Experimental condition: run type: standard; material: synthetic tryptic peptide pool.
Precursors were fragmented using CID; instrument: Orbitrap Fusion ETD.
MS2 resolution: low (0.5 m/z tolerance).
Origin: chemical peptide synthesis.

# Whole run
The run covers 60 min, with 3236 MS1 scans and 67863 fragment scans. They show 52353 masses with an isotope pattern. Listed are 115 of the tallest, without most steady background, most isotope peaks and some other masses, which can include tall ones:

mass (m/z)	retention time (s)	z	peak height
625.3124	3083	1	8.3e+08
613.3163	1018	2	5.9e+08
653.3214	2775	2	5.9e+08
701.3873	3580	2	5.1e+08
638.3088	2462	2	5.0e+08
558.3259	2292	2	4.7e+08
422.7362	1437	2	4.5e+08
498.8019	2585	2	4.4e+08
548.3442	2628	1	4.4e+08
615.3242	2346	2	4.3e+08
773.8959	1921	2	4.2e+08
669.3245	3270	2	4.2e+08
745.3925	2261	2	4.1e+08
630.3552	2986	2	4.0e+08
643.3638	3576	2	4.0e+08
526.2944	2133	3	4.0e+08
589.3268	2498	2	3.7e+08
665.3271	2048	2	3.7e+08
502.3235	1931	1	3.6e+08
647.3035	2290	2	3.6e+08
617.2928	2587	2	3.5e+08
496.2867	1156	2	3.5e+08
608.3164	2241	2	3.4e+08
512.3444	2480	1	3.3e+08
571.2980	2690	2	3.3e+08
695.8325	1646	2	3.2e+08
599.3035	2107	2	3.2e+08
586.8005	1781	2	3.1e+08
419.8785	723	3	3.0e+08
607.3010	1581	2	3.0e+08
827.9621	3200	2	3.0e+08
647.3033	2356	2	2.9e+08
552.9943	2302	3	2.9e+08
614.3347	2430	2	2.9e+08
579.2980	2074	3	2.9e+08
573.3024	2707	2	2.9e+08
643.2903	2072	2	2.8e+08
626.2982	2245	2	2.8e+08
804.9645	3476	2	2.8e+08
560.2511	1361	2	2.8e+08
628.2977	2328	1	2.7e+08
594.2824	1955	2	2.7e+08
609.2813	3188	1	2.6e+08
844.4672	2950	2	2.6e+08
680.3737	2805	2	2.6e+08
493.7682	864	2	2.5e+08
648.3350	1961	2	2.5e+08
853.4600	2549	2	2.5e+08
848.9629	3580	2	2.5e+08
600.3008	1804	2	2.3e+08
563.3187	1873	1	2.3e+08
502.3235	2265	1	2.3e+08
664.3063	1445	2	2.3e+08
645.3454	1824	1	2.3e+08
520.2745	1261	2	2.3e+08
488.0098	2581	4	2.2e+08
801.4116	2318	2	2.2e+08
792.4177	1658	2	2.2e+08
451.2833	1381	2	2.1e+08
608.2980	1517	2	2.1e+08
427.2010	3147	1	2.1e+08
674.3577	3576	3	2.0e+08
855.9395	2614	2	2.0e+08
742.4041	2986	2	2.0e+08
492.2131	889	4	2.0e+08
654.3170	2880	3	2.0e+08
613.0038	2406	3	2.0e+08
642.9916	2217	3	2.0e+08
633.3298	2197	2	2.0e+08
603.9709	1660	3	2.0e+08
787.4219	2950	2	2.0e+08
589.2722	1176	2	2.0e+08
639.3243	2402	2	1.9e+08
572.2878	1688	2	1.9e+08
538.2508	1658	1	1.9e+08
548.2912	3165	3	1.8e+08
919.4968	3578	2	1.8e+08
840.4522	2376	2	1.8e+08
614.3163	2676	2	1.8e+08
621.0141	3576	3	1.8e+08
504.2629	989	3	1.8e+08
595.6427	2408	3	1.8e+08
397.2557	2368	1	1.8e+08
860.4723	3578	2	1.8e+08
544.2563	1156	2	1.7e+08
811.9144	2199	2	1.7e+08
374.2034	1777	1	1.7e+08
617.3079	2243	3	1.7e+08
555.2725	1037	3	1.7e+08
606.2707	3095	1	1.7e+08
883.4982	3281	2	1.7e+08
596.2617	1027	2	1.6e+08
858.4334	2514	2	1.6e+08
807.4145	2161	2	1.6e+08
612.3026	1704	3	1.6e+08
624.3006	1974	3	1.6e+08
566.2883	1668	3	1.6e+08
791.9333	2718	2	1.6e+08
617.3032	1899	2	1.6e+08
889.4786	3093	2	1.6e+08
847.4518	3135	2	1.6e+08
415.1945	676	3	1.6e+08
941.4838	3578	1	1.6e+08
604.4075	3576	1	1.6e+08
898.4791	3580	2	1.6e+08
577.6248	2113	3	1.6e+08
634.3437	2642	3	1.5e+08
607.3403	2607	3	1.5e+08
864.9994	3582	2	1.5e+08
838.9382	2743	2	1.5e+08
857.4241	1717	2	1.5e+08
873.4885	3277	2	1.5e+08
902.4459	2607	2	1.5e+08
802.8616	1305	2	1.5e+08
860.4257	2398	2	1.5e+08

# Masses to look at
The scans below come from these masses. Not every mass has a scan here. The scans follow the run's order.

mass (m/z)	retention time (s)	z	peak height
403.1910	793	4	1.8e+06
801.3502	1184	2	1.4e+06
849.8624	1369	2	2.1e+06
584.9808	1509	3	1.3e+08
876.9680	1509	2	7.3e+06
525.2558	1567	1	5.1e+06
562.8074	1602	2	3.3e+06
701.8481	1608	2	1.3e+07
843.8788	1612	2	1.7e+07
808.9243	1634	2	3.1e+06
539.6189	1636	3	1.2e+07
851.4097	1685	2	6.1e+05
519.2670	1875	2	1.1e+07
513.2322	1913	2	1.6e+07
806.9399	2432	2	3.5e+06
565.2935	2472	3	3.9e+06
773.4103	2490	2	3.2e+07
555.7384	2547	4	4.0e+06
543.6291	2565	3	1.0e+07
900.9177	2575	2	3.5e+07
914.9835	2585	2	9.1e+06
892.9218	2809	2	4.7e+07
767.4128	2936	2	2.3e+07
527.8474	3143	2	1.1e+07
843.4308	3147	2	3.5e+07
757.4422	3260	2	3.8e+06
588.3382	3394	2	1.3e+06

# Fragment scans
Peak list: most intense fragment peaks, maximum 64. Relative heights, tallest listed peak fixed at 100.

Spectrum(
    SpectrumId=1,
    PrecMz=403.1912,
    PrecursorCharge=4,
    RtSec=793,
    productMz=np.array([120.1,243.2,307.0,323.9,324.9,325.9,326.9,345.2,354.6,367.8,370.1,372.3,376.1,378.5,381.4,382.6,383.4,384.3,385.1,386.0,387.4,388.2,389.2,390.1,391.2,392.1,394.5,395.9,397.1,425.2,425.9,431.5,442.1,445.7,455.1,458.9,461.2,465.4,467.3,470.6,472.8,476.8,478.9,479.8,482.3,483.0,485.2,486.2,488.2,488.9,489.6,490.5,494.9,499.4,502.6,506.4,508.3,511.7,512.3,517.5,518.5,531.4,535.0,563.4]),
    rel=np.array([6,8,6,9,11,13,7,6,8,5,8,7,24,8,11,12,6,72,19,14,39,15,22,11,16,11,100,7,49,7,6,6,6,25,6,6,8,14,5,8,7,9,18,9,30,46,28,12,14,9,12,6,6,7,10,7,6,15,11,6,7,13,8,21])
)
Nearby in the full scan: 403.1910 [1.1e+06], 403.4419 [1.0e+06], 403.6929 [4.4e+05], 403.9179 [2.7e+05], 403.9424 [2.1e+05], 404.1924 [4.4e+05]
Best match: FQHEVAHEM(ox)PPGSK 99%
Assigned peaks: 381.4 y7^2, 535.0 y10^2, 425.2 b7^2, 563.4 b9^2, 467.3 y5-18, 485.2 y5 or y9^2

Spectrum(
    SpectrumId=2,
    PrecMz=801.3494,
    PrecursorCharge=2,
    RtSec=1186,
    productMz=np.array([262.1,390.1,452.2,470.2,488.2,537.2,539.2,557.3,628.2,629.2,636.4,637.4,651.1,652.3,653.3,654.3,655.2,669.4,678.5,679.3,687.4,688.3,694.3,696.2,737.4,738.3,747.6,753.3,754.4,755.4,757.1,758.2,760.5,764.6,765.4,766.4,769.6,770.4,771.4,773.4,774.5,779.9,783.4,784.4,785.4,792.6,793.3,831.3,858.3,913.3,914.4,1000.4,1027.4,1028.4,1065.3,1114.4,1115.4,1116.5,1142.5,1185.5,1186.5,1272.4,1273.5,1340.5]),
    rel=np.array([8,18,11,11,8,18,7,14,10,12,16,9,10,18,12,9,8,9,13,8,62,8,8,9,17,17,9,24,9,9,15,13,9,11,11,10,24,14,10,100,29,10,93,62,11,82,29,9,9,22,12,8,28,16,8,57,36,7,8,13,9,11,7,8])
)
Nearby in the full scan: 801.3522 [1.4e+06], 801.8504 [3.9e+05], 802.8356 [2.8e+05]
Best match: EVTSASNC(cam)TDFQSR 99%
Assigned peaks: 262.1 y2, 390.1 y3, 537.2 y4, 652.3 y5, 753.3 y6, 913.3 y7, 1027.4 y8, 1114.4 y9, 1185.5 y10, 1272.4 y11, 687.4 y12^2, 488.2 b5, 1065.3 b10, 1340.5 b12, 470.2 b5-18, 557.3 b6-18, 831.3 b8-18, 792.6 parent-18^2, 754.4 y6 iso1, 914.4 y7 iso1, 1028.4 y8 iso1, 1115.4 y9 iso1, 1186.5 y10 iso1, 1273.5 y11 iso1

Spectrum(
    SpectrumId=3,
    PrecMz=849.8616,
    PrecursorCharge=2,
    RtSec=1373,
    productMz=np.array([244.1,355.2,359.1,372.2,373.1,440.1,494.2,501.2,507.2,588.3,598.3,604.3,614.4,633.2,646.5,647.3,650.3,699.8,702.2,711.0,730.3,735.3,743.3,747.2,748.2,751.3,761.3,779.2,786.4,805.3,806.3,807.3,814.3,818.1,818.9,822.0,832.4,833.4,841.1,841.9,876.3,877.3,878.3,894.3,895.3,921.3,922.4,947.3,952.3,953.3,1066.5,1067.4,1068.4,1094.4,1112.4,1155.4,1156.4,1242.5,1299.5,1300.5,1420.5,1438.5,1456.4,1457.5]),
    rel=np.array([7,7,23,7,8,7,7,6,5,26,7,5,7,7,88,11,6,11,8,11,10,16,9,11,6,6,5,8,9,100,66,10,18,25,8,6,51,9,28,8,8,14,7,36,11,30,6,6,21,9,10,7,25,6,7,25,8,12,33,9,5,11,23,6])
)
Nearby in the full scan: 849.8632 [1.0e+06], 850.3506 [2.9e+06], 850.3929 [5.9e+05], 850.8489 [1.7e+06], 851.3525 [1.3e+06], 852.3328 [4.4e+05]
Best match: YDEPQNFPNSGM(ox)QR 90%
Assigned peaks: 507.2 y4, 805.3 y7, 952.3 y8, 1066.5 y9, 646.5 y11^2, 1420.5 y12, 711.0 y12^2, 633.2 b5, 747.2 b6, 894.3 b7, 730.3 b6-17, 876.3 b7-18, 877.3 b7-17, 841.1 parent-18^2, 748.2 b6 iso1, 806.3 y7 iso1, 878.3 b7-17 iso1, 895.3 b7 iso1, 953.3 y8 iso1, 1067.4 y9 iso1

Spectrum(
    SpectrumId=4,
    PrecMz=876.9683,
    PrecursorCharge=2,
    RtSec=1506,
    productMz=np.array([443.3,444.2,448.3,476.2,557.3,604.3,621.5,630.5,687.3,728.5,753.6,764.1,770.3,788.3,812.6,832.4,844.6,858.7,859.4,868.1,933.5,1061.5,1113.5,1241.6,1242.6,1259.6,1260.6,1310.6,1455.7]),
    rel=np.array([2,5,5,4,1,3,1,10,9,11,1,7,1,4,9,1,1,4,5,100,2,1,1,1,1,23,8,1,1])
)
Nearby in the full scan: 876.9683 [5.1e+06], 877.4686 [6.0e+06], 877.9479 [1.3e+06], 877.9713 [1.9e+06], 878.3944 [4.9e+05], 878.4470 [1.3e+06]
Best match: EPAPVPTQTFQNPAKK 99%
Assigned peaks: 443.3 y4, 557.3 y5, 832.4 y7, 1259.6 y11, 630.5 y11^2, 728.5 y13^2, 764.1 y14^2, 812.6 y15^2, 1310.6 b12, 1241.6 y11-18, 476.2 b5-18, 868.1 parent-18^2, 1260.6 y11 iso1

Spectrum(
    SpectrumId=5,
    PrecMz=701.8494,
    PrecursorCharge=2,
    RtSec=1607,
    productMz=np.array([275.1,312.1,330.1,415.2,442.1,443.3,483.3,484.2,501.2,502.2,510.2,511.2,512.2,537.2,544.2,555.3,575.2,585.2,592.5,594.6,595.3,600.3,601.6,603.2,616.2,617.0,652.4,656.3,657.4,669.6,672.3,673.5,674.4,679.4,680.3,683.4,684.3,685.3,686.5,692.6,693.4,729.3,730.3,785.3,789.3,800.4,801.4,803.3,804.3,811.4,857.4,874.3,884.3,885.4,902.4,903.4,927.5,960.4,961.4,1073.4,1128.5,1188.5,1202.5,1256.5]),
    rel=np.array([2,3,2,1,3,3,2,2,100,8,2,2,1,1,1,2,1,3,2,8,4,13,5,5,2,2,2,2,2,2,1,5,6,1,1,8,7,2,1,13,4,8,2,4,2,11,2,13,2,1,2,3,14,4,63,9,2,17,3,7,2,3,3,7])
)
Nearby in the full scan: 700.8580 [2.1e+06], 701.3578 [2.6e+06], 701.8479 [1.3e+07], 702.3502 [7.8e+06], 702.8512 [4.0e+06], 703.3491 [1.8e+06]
Best match: VTELC(cam)AEVPEQK 99%
Assigned peaks: 275.1 y2, 501.2 y4, 600.3 y5, 729.3 y6, 800.4 y7, 960.4 y8, 1073.4 y9, 1202.5 y10, 652.4 y11^2, 443.3 b4, 603.2 b5, 674.4 b6, 803.3 b7, 902.4 b8, 1128.5 b10, 1256.5 b11, 312.1 b3-18, 585.2 b5-18, 656.3 b6-18, 785.3 b7-18, 884.3 b8-18, 874.3 a8, 692.6 parent-18^2, 502.2 y4 iso1, 730.3 y6 iso1, 801.4 y7 iso1, 804.3 b7 iso1, 903.4 b8 iso1, 961.4 y8 iso1

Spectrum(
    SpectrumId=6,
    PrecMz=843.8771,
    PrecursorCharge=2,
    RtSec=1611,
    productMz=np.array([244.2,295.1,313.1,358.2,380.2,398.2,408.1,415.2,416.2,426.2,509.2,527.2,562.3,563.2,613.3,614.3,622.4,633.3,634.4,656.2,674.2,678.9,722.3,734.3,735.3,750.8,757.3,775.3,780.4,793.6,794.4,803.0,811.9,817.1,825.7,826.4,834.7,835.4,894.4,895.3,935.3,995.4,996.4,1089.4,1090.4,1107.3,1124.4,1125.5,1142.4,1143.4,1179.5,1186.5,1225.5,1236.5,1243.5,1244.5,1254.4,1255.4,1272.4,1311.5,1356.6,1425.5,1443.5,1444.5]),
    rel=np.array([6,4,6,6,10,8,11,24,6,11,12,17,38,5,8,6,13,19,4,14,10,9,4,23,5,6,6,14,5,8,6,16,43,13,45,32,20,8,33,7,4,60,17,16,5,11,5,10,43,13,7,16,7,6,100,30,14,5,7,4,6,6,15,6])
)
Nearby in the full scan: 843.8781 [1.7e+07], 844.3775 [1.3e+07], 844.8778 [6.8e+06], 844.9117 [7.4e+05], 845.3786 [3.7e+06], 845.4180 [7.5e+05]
Best match: EGGSITM(ox)TC(cam)TAFGNPK 99%
Assigned peaks: 244.2 y2, 358.2 y3, 415.2 y4, 562.3 y5, 633.3 y6, 734.3 y7, 894.4 y8, 995.4 y9, 1142.4 y10, 1243.5 y11, 622.4 y11^2, 1356.6 y12, 678.9 y12^2, 722.3 y13^2, 750.8 y14^2, 1125.5 b11, 1272.4 b12, 398.2 y4-17, 1124.4 y10-18, 1225.5 y11-18, 613.3 y11-18^2, 313.1 b4-18, 426.2 b5-18, 527.2 b6-18, 674.2 b7-18, 775.3 b8-18, 935.3 b9-18, 1107.3 b11-18, 1254.4 b12-18, 1311.5 b13-18, 1425.5 b14-18, 1443.5 b14 or y13, 834.7 parent-18^2, 563.2 y5 iso1, 634.4 y6 iso1, 735.3 y7 iso1, 895.3 y8 iso1, 996.4 y9 iso1, 1143.4 y10 iso1, 1244.5 y11 iso1, 1255.4 b12-18 iso1

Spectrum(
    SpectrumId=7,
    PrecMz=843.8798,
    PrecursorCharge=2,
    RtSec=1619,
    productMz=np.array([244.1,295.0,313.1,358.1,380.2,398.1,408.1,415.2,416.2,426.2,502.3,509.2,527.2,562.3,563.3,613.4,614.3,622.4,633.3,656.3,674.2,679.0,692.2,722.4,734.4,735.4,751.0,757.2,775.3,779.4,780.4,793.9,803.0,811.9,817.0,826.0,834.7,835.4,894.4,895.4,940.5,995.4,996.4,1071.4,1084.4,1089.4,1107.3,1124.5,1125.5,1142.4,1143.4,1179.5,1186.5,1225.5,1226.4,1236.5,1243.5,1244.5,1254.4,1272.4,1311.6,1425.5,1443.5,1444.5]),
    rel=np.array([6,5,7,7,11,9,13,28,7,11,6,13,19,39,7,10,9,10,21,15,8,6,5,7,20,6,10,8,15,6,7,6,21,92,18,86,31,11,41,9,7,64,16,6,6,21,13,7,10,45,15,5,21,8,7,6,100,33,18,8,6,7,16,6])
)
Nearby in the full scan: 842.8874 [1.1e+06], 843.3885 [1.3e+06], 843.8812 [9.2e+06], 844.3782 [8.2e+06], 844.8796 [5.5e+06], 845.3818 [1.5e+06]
Same precursor as scan 6 and at about the same time. Shared peaks include that scan's y8, y9, y10, y11, y11^2, y12^2, y13^2 and y14^2.
Best match: EGGSITM(ox)TC(cam)TAFGNPK 99%
Assigned peaks: 358.1 y3, 415.2 y4, 562.3 y5, 633.3 y6, 734.4 y7, 894.4 y8, 995.4 y9, 1142.4 y10, 1243.5 y11, 622.4 y11^2, 679.0 y12^2, 722.4 y13^2, 751.0 y14^2, 779.4 y15^2, 692.2 b7, 1125.5 b11, 1272.4 b12, 398.1 y4-17, 1124.5 y10-18, 1225.5 y11-18, 613.4 y11-18^2, 313.1 b4-18, 426.2 b5-18, 527.2 b6-18, 674.2 b7-18, 775.3 b8-18, 1107.3 b11-18, 1254.4 b12-18, 1311.6 b13-18, 1425.5 b14-18, 1443.5 b14 or y13, 834.7 parent-18^2, 563.3 y5 iso1, 735.4 y7 iso1, 895.4 y8 iso1, 996.4 y9 iso1, 1143.4 y10 iso1, 1244.5 y11 iso1

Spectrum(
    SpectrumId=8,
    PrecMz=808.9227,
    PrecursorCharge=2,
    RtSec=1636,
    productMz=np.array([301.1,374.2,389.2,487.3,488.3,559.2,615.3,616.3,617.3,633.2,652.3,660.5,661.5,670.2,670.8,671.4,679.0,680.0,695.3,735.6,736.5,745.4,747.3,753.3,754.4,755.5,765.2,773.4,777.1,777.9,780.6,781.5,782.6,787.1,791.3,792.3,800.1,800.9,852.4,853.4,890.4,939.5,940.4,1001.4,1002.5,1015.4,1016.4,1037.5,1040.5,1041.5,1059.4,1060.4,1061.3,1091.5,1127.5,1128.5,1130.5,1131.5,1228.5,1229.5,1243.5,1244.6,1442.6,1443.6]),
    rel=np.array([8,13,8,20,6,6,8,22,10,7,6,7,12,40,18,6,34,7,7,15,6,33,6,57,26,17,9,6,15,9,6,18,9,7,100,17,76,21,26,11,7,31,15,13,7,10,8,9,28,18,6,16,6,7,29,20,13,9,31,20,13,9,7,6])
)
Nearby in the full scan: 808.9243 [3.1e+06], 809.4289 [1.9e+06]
Best match: FLQTSTSVHELAQR 99%
Assigned peaks: 374.2 y3, 487.3 y4, 616.3 y5, 753.3 y6, 852.4 y7, 939.5 y8, 1040.5 y9, 1127.5 y10, 1228.5 y11, 679.0 y12^2, 735.6 y13^2, 389.2 b3, 765.2 b7, 1001.4 b9, 1130.5 b10, 1243.5 b11, 1442.6 b13, 559.2 b5-18, 747.3 b7-18, 800.1 parent-18^2, 488.3 y4 iso1, 617.3 y5 iso1, 754.4 y6 iso1, 853.4 y7 iso1, 940.4 y8 iso1, 1002.5 b9 iso1, 1041.5 y9 iso1, 1128.5 y10 iso1, 1131.5 b10 iso1, 1229.5 y11 iso1, 1244.6 b11 iso1, 1443.6 b13 iso1

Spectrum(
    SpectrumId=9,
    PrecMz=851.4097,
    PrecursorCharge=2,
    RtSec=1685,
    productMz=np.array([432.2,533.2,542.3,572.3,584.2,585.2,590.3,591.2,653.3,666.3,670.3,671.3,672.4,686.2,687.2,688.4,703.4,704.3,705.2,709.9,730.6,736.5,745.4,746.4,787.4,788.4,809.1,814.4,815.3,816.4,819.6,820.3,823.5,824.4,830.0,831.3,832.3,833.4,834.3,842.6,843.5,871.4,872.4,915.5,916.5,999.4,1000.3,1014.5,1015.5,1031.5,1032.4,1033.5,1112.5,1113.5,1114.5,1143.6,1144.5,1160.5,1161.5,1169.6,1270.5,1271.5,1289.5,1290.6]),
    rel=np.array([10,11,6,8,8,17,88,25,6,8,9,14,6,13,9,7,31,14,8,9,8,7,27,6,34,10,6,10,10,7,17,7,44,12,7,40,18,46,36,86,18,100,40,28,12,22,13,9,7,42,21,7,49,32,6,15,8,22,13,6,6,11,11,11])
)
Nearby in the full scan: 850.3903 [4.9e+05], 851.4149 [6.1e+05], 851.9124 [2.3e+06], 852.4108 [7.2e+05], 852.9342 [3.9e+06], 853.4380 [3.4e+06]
Best match: VLAEEEC(cam)PALGTQER 99%
Assigned peaks: 432.2 y3, 533.2 y4, 590.3 y5, 703.4 y6, 871.4 y8, 1031.5 y9, 1160.5 y10, 1289.5 y11, 709.9 y12^2, 745.4 y13^2, 542.3 b5, 671.3 b6, 831.3 b7, 999.4 b9, 1112.5 b10, 1169.6 b11, 1270.5 b12, 572.3 y5-18, 1271.5 y11-18, 736.5 y13-18^2, 653.3 b6-18, 842.6 parent-18^2, 591.2 y5 iso1, 672.4 b6 iso1, 704.3 y6 iso1, 832.3 b7 iso1, 872.4 y8 iso1, 1000.3 b9 iso1, 1032.4 y9 iso1, 1113.5 b10 iso1, 1161.5 y10 iso1, 1290.6 y11 iso1

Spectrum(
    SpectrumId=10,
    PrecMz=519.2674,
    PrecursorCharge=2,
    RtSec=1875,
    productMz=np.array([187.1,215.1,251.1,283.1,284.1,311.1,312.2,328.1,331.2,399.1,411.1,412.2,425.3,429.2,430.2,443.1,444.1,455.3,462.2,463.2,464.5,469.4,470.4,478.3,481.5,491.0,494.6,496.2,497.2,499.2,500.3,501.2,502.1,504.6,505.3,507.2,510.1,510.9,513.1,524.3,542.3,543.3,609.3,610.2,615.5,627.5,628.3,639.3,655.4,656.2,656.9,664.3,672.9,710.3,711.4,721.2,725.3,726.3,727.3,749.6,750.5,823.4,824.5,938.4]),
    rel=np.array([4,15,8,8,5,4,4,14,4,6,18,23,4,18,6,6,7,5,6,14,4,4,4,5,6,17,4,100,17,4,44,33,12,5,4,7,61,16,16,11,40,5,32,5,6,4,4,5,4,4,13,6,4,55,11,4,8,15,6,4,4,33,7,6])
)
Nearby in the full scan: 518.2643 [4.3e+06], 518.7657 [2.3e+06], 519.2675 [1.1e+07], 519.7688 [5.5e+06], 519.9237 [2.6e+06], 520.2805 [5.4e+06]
Best match: VDITLPHNE 99%
Assigned peaks: 399.1 y3, 496.2 y4, 609.3 y5, 710.3 y6, 823.4 y7, 938.4 y8, 215.1 b2, 328.1 b3, 429.2 b4, 542.3 b5, 639.3 b6, 478.3 y4-18, 411.1 b4-18, 524.3 b5-18, 187.1 a2, 412.2 y7^2 or b4-17, 510.1 parent-18^2, 430.2 b4 iso1, 497.2 y4 iso1, 543.3 b5 iso1, 610.2 y5 iso1, 711.4 y6 iso1, 824.5 y7 iso1

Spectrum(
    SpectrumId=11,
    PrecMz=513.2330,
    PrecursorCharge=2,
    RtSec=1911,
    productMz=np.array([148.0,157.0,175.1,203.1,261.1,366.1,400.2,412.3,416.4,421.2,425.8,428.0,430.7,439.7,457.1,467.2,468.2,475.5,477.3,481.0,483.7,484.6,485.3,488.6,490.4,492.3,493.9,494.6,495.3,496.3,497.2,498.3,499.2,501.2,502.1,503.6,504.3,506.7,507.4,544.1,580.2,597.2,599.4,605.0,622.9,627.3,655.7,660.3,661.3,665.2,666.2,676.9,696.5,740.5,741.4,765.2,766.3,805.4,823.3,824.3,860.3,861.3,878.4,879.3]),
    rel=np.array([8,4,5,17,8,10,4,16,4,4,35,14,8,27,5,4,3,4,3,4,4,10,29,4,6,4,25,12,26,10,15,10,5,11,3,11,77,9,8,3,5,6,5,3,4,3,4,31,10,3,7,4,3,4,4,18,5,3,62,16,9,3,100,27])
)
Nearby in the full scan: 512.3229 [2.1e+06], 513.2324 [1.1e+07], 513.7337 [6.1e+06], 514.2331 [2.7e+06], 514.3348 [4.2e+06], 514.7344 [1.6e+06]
Best match: SDYYHVLE 99%
Assigned peaks: 148.0 y1, 261.1 y2, 497.2 y4, 660.3 y5, 823.3 y6, 412.3 y6^2, 203.1 b2, 366.1 b3, 666.2 b5, 765.2 b6, 878.4 b7, 439.7 b7^2, 805.4 y6-18, 860.3 b7-18, 175.1 a2, 501.2 a4, 504.3 parent-18^2, 661.3 y5 iso1, 766.3 b6 iso1, 824.3 y6 iso1, 861.3 b7-18 iso1, 879.3 b7 iso1

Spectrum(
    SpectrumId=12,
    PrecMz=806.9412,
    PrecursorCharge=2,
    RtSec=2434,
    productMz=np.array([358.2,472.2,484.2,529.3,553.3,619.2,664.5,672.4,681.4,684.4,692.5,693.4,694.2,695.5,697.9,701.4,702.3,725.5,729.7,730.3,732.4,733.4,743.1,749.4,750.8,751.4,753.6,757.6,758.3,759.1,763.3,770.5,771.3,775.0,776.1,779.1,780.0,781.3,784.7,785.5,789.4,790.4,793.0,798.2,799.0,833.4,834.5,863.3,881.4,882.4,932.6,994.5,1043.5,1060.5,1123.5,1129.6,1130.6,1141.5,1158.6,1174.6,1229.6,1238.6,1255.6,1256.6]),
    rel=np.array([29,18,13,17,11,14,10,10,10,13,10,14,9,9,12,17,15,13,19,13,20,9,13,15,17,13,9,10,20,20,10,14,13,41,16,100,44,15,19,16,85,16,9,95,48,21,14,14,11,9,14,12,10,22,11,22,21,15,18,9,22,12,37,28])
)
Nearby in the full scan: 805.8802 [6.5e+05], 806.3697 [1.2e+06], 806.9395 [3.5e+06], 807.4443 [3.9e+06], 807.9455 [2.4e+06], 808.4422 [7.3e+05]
Best match: PPSGTIQVTLFNPNK 99%
Assigned peaks: 358.2 y3, 472.2 y4, 619.2 y5, 732.4 y6, 833.4 y7, 932.6 y8, 1060.5 y9, 758.3 y14^2, 553.3 b6, 681.4 b7, 881.4 b9, 994.5 b10, 1141.5 b11, 1255.6 b12, 1043.5 y9-17, 863.3 b9-18, 1123.5 b11-18, 1238.6 b12-17, 798.2 parent-18^2, 733.4 y6 iso1, 834.5 y7 iso1

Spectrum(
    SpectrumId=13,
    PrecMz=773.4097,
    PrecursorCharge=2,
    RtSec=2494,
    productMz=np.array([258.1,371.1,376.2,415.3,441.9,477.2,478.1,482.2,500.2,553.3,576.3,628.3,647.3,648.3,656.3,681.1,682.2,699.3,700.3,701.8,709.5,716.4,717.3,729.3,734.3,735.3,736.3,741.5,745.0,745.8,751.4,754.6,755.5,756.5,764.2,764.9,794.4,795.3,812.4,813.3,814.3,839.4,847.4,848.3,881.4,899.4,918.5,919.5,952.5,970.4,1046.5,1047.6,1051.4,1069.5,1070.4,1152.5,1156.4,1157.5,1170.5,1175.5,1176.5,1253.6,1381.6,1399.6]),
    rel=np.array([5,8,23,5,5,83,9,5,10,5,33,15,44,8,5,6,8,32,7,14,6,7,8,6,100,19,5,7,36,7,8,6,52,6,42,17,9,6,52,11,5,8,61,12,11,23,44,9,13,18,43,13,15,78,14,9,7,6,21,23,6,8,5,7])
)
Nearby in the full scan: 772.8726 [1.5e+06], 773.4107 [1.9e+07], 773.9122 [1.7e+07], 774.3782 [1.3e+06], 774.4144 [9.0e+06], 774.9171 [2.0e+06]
Best match: AGELEQALSAVTTQK 99%
Assigned peaks: 376.2 y3, 477.2 y4, 576.3 y5, 647.3 y6, 734.3 y7, 847.4 y8, 918.5 y9, 1046.5 y10, 1175.5 y11, 709.5 y13^2, 371.1 b4, 500.2 b5, 628.3 b6, 699.3 b7, 812.4 b8, 899.4 b9, 970.4 b10, 1069.5 b11, 1170.5 b12, 1399.6 b14, 716.4 y7-18, 717.3 y7-17, 415.3 y8-18^2, 482.2 b5-18, 681.1 b7-18, 682.2 b7-17, 794.4 b8-18, 881.4 b9-18, 952.5 b10-18, 1051.4 b11-18, 1152.5 b12-18, 1253.6 b13-18, 1381.6 b14-18, 764.2 parent-18^2, 478.1 y4 iso1, 648.3 y6 iso1, 700.3 b7 iso1, 735.3 y7 iso1, 813.3 b8 iso1, 848.3 y8 iso1, 919.5 y9 iso1, 1047.6 y10 iso1, 1070.4 b11 iso1, 1176.5 y11 iso1

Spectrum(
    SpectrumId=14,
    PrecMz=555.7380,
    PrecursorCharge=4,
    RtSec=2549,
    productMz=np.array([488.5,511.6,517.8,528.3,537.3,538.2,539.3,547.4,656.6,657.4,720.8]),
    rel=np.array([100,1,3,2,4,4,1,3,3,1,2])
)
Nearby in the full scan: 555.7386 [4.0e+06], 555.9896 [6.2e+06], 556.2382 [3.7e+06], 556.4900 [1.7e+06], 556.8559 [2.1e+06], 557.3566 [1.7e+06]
Best match: C(cam)MAEEVC(cam)SMSWYTPMPIK 55%
Assigned peaks: 488.5 y4

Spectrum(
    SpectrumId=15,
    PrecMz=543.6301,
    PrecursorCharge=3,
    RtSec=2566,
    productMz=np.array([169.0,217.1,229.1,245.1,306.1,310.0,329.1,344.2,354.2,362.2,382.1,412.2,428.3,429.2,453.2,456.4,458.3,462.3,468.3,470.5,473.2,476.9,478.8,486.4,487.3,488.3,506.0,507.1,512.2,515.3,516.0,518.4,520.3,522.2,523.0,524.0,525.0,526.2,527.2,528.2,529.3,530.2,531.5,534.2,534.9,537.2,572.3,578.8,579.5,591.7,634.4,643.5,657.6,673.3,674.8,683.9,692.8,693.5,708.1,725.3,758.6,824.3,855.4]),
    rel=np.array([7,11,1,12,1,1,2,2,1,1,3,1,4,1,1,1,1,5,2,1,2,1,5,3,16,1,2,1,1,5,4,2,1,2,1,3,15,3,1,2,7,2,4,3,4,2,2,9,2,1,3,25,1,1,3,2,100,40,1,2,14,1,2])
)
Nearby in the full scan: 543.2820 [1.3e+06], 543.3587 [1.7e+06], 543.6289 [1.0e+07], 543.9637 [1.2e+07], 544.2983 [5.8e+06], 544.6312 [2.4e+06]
Best match: LMVEVTTPVHDFLK 99%
Assigned peaks: 855.4 y7, 428.3 y7^2, 478.8 y8^2, 529.3 y9^2, 578.8 y10^2, 643.5 y11^2, 692.8 y12^2, 245.1 b2, 634.4 y11-18^2, 683.9 y12-18^2, 217.1 a2, 758.6 y13^2 or y6

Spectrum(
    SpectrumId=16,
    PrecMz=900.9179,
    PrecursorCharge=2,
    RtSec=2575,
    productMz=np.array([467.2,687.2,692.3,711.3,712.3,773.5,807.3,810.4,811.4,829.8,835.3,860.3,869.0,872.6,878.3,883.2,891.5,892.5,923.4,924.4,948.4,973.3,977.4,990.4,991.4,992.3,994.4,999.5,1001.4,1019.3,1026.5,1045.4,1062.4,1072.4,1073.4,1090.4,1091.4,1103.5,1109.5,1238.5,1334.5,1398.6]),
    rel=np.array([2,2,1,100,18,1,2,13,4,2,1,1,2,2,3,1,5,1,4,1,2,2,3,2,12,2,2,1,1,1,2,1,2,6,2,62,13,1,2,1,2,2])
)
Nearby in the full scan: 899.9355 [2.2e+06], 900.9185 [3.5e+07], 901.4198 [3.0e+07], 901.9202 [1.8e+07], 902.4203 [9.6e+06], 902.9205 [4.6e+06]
Best match: AALM(ox)C(cam)EDALVPFYER 99%
Assigned peaks: 467.2 y3, 711.3 y5, 810.4 y6, 923.4 y7, 1109.5 y9, 878.3 b8, 991.4 b9, 1090.4 b10, 977.4 y8-17, 1072.4 b10-18, 1062.4 a10, 712.3 y5 iso1, 811.4 y6 iso1, 924.4 y7 iso1, 992.3 b9 iso1, 1073.4 b10-18 iso1, 1091.4 b10 iso1

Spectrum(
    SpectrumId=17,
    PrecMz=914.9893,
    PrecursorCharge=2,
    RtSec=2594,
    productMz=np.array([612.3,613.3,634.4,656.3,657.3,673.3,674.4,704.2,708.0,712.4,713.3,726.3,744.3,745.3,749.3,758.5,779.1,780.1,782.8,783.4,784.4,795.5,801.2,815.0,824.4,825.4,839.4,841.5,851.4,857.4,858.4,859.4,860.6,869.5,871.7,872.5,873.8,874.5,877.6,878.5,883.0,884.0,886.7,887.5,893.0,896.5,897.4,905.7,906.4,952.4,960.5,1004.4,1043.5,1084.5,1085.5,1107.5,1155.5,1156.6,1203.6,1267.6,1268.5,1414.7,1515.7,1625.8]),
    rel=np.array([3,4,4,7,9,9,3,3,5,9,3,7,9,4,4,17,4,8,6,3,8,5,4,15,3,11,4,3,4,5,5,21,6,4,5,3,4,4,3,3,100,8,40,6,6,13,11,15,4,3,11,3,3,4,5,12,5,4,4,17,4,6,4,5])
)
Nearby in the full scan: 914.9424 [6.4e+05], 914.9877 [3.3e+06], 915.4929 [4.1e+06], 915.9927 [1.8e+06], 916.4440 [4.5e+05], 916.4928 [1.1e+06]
Best match: TVITFC(cam)FTPKLM(ox)AVGK 99%
Assigned peaks: 859.4 y8, 960.5 y9, 1107.5 y10, 1267.6 y11, 1414.7 y12, 1515.7 y13, 758.5 y13^2, 815.0 y14^2, 1625.8 b14, 744.3 y7-18, 704.2 b6-18, 851.4 b7-18, 952.4 b8-18, 905.7 parent-18^2, 860.6 y8 iso1, 1268.5 y11 iso1

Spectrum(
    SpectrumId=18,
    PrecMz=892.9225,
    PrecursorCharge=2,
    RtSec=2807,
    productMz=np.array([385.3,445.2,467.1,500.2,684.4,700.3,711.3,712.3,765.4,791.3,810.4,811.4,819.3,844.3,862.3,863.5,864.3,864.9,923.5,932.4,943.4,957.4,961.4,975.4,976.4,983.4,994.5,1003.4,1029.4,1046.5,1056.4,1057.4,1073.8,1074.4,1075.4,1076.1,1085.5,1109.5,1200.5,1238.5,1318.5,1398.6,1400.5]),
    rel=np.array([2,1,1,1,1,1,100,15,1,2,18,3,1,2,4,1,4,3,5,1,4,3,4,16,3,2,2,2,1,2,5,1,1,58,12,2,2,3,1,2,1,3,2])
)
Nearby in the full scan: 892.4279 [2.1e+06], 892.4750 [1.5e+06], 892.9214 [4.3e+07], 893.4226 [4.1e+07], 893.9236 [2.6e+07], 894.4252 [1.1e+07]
Relative to scan 16, the neutral mass is about 15.99 Da lighter. Recurring here: that scan's y5, y6, y7 and y9. Moved by the same mass: that scan's b8 to 862.3, b9 to 975.4, b10 to 1074.4.
Best match: AALMC(cam)EDALVPFYER 99%
Assigned peaks: 711.3 y5, 810.4 y6, 923.5 y7, 994.5 y8, 1109.5 y9, 1398.6 y11, 791.3 b7, 862.3 b8, 975.4 b9, 1074.4 b10, 1318.5 b12, 844.3 b8-18, 957.4 b9-18, 1056.4 b10-18, 1046.5 a10, 712.3 y5 iso1, 811.4 y6 iso1, 863.5 b8 iso1, 1057.4 b10-18 iso1, 1075.4 b10 iso1

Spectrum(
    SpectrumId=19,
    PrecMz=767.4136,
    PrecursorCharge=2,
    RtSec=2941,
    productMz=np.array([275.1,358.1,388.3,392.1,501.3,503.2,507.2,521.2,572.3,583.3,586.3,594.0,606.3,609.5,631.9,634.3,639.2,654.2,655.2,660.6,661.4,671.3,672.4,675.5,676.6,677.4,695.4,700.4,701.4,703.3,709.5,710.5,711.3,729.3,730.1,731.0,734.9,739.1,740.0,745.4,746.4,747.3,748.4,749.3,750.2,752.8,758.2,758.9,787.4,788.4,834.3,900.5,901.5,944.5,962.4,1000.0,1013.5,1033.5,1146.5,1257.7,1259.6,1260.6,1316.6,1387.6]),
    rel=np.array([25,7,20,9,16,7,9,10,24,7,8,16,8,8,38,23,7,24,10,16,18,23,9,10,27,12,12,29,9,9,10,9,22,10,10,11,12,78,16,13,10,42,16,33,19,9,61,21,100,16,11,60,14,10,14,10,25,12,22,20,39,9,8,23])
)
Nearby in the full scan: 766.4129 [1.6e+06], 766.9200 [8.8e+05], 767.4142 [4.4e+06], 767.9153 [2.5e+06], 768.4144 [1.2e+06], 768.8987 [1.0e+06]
Best match: FEDELLSQALLGAK 99%
Assigned peaks: 275.1 y3, 388.3 y4, 501.3 y5, 572.3 y6, 700.4 y7, 787.4 y8, 900.5 y9, 1013.5 y10, 507.2 y10^2, 1257.7 y12, 392.1 b3, 521.2 b4, 634.3 b5, 747.3 b6, 834.3 b7, 962.4 b8, 1033.5 b9, 1146.5 b10, 1259.6 b11, 1316.6 b12, 1387.6 b13, 503.2 b4-18, 729.3 b6-18, 606.3 a5, 758.2 parent-18^2, 701.4 y7 iso1, 748.4 b6 iso1, 788.4 y8 iso1, 901.5 y9 iso1, 1260.6 b11 iso1

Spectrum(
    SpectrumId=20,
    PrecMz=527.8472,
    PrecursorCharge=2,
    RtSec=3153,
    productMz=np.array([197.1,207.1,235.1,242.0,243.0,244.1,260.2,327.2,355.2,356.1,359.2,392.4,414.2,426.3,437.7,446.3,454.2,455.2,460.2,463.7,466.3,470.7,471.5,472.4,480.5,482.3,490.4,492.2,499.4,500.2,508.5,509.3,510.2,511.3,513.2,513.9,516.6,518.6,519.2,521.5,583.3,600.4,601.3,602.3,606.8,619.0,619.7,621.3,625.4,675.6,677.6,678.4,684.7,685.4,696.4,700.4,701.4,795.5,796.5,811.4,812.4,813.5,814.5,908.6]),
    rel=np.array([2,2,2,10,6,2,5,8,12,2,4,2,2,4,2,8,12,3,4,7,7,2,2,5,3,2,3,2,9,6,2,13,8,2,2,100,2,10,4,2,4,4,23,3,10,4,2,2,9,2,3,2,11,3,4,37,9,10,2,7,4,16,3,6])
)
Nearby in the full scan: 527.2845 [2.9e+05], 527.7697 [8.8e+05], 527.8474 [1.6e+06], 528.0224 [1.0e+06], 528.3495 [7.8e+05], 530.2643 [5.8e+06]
Best match: AGLLVELVLK 99%
Assigned peaks: 260.2 y2, 359.2 y3, 472.4 y4, 601.3 y5, 700.4 y6, 813.5 y7, 463.7 y8^2, 492.2 y9^2, 242.0 b3, 355.2 b4, 696.4 b7, 795.5 b8, 327.2 a4, 426.3 a5, 454.2 b5 or y4-18, 518.6 parent-18^2, 356.1 b4 iso1, 602.3 y5 iso1, 701.4 y6 iso1, 814.5 y7 iso1

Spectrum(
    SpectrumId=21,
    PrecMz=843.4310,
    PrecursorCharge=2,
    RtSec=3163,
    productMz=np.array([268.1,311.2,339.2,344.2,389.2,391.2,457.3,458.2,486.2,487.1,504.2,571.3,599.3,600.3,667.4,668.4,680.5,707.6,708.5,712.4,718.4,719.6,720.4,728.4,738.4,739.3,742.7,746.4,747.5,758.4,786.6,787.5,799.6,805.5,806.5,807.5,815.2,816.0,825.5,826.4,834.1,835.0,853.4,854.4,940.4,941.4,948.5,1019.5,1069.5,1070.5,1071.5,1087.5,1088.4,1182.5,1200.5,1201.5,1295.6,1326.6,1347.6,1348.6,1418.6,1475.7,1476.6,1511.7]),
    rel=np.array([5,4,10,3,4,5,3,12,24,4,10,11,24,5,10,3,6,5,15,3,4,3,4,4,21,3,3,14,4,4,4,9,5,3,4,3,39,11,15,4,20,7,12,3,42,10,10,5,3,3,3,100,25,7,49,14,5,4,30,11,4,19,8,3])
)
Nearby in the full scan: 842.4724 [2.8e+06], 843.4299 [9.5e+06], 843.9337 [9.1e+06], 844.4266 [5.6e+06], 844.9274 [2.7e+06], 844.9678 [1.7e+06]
Best match: PLGAFIFSDAYLTDR 99%
Assigned peaks: 391.2 y3, 504.2 y4, 667.4 y5, 738.4 y6, 853.4 y7, 940.4 y8, 1087.5 y9, 1200.5 y10, 1347.6 y11, 1418.6 y12, 1475.7 y13, 268.1 b3, 339.2 b4, 486.2 b5, 599.3 b6, 746.4 b7, 948.5 b9, 1019.5 b10, 1295.6 b12, 1511.7 b14, 720.4 y6-18, 1069.5 y9-18, 728.4 b7-18, 311.2 a4, 458.2 a5, 571.3 a6, 718.4 a7, 600.3 b6 iso1, 668.4 y5 iso1, 739.3 y6 iso1, 747.5 b7 iso1, 854.4 y7 iso1, 941.4 y8 iso1, 1088.4 y9 iso1, 1201.5 y10 iso1, 1348.6 y11 iso1, 1476.6 y13 iso1

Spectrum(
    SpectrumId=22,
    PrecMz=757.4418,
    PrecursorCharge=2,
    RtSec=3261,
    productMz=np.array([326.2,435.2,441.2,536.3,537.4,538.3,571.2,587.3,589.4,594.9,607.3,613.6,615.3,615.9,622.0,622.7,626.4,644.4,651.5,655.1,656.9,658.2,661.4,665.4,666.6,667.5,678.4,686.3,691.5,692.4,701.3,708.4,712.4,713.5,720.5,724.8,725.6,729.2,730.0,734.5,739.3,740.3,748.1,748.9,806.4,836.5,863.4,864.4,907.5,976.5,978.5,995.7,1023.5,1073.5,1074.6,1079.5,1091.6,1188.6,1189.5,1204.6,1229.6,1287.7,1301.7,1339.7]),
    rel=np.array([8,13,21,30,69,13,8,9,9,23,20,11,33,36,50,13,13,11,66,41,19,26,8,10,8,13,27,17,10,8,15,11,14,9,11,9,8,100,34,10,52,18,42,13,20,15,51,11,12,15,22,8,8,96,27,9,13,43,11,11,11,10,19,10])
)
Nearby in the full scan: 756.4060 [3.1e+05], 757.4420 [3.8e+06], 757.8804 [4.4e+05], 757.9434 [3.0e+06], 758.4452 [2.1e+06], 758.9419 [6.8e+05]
Best match: LVIDPLGQAATFLR 99%
Assigned peaks: 435.2 y3, 536.3 y4, 607.3 y5, 678.4 y6, 806.4 y7, 863.4 y8, 976.5 y9, 1073.5 y10, 537.4 y10^2, 1188.6 y11, 594.9 y11^2, 1301.7 y12, 326.2 b3, 441.2 b4, 708.4 b7, 836.5 b8, 907.5 b9, 978.5 b10, 1079.5 b11, 1339.7 b13, 651.5 y12^2 or b6, 748.1 parent-18^2, 864.4 y8 iso1, 1074.6 y10 iso1, 1189.5 y11 iso1

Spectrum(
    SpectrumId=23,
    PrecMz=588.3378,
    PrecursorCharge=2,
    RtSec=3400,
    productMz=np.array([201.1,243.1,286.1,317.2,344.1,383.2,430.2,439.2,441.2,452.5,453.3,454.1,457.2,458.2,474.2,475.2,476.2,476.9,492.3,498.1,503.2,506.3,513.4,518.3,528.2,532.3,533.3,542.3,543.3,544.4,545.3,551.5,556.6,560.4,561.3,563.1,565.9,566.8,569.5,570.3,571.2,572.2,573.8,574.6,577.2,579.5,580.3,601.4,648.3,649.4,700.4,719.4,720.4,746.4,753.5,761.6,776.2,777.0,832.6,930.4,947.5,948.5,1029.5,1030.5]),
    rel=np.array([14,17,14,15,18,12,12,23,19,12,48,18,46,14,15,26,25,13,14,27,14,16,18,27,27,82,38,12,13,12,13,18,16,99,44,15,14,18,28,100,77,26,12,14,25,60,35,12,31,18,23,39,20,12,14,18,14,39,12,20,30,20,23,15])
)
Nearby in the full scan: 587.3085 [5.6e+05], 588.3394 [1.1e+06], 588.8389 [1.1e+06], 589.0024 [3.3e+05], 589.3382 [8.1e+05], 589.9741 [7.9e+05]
Best match: DLDLAAFLAVK 99%
Assigned peaks: 317.2 y3, 430.2 y4, 577.2 y5, 648.3 y6, 719.4 y7, 832.6 y8, 947.5 y9, 474.2 y9^2, 344.1 b3, 457.2 b4, 528.2 b5, 746.4 b7, 930.4 b9, 1029.5 b10, 439.2 b4-18, 201.1 a2, 579.5 parent-18^2, 580.3 parent-17^2, 458.2 b4 iso1, 720.4 y7 iso1, 948.5 y9 iso1, 1030.5 b10 iso1

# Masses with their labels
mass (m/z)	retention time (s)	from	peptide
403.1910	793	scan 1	FQHEVAHEM(ox)PPGSK
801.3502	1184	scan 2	EVTSASNC(cam)TDFQSR
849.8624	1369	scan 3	YDEPQNFPNSGM(ox)QR
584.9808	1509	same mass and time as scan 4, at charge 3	EPAPVPTQTFQNPAKK
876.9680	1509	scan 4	EPAPVPTQTFQNPAKK
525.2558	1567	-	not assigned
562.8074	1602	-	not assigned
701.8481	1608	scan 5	VTELC(cam)AEVPEQK
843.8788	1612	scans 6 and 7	EGGSITM(ox)TC(cam)TAFGNPK
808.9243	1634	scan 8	FLQTSTSVHELAQR
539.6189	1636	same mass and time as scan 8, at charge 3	FLQTSTSVHELAQR
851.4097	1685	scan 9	VLAEEEC(cam)PALGTQER
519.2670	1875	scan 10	VDITLPHNE
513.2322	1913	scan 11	SDYYHVLE
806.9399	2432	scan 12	PPSGTIQVTLFNPNK
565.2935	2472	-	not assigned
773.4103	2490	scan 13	AGELEQALSAVTTQK
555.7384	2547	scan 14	C(cam)MAEEVC(cam)SMSWYTPMPIK (uncertain)
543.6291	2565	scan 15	LMVEVTTPVHDFLK
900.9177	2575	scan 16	AALM(ox)C(cam)EDALVPFYER
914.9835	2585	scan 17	TVITFC(cam)FTPKLM(ox)AVGK
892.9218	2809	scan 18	AALMC(cam)EDALVPFYER
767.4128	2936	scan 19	FEDELLSQALLGAK
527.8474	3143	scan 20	AGLLVELVLK
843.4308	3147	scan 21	PLGAFIFSDAYLTDR
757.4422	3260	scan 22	LVIDPLGQAATFLR
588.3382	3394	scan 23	DLDLAAFLAVK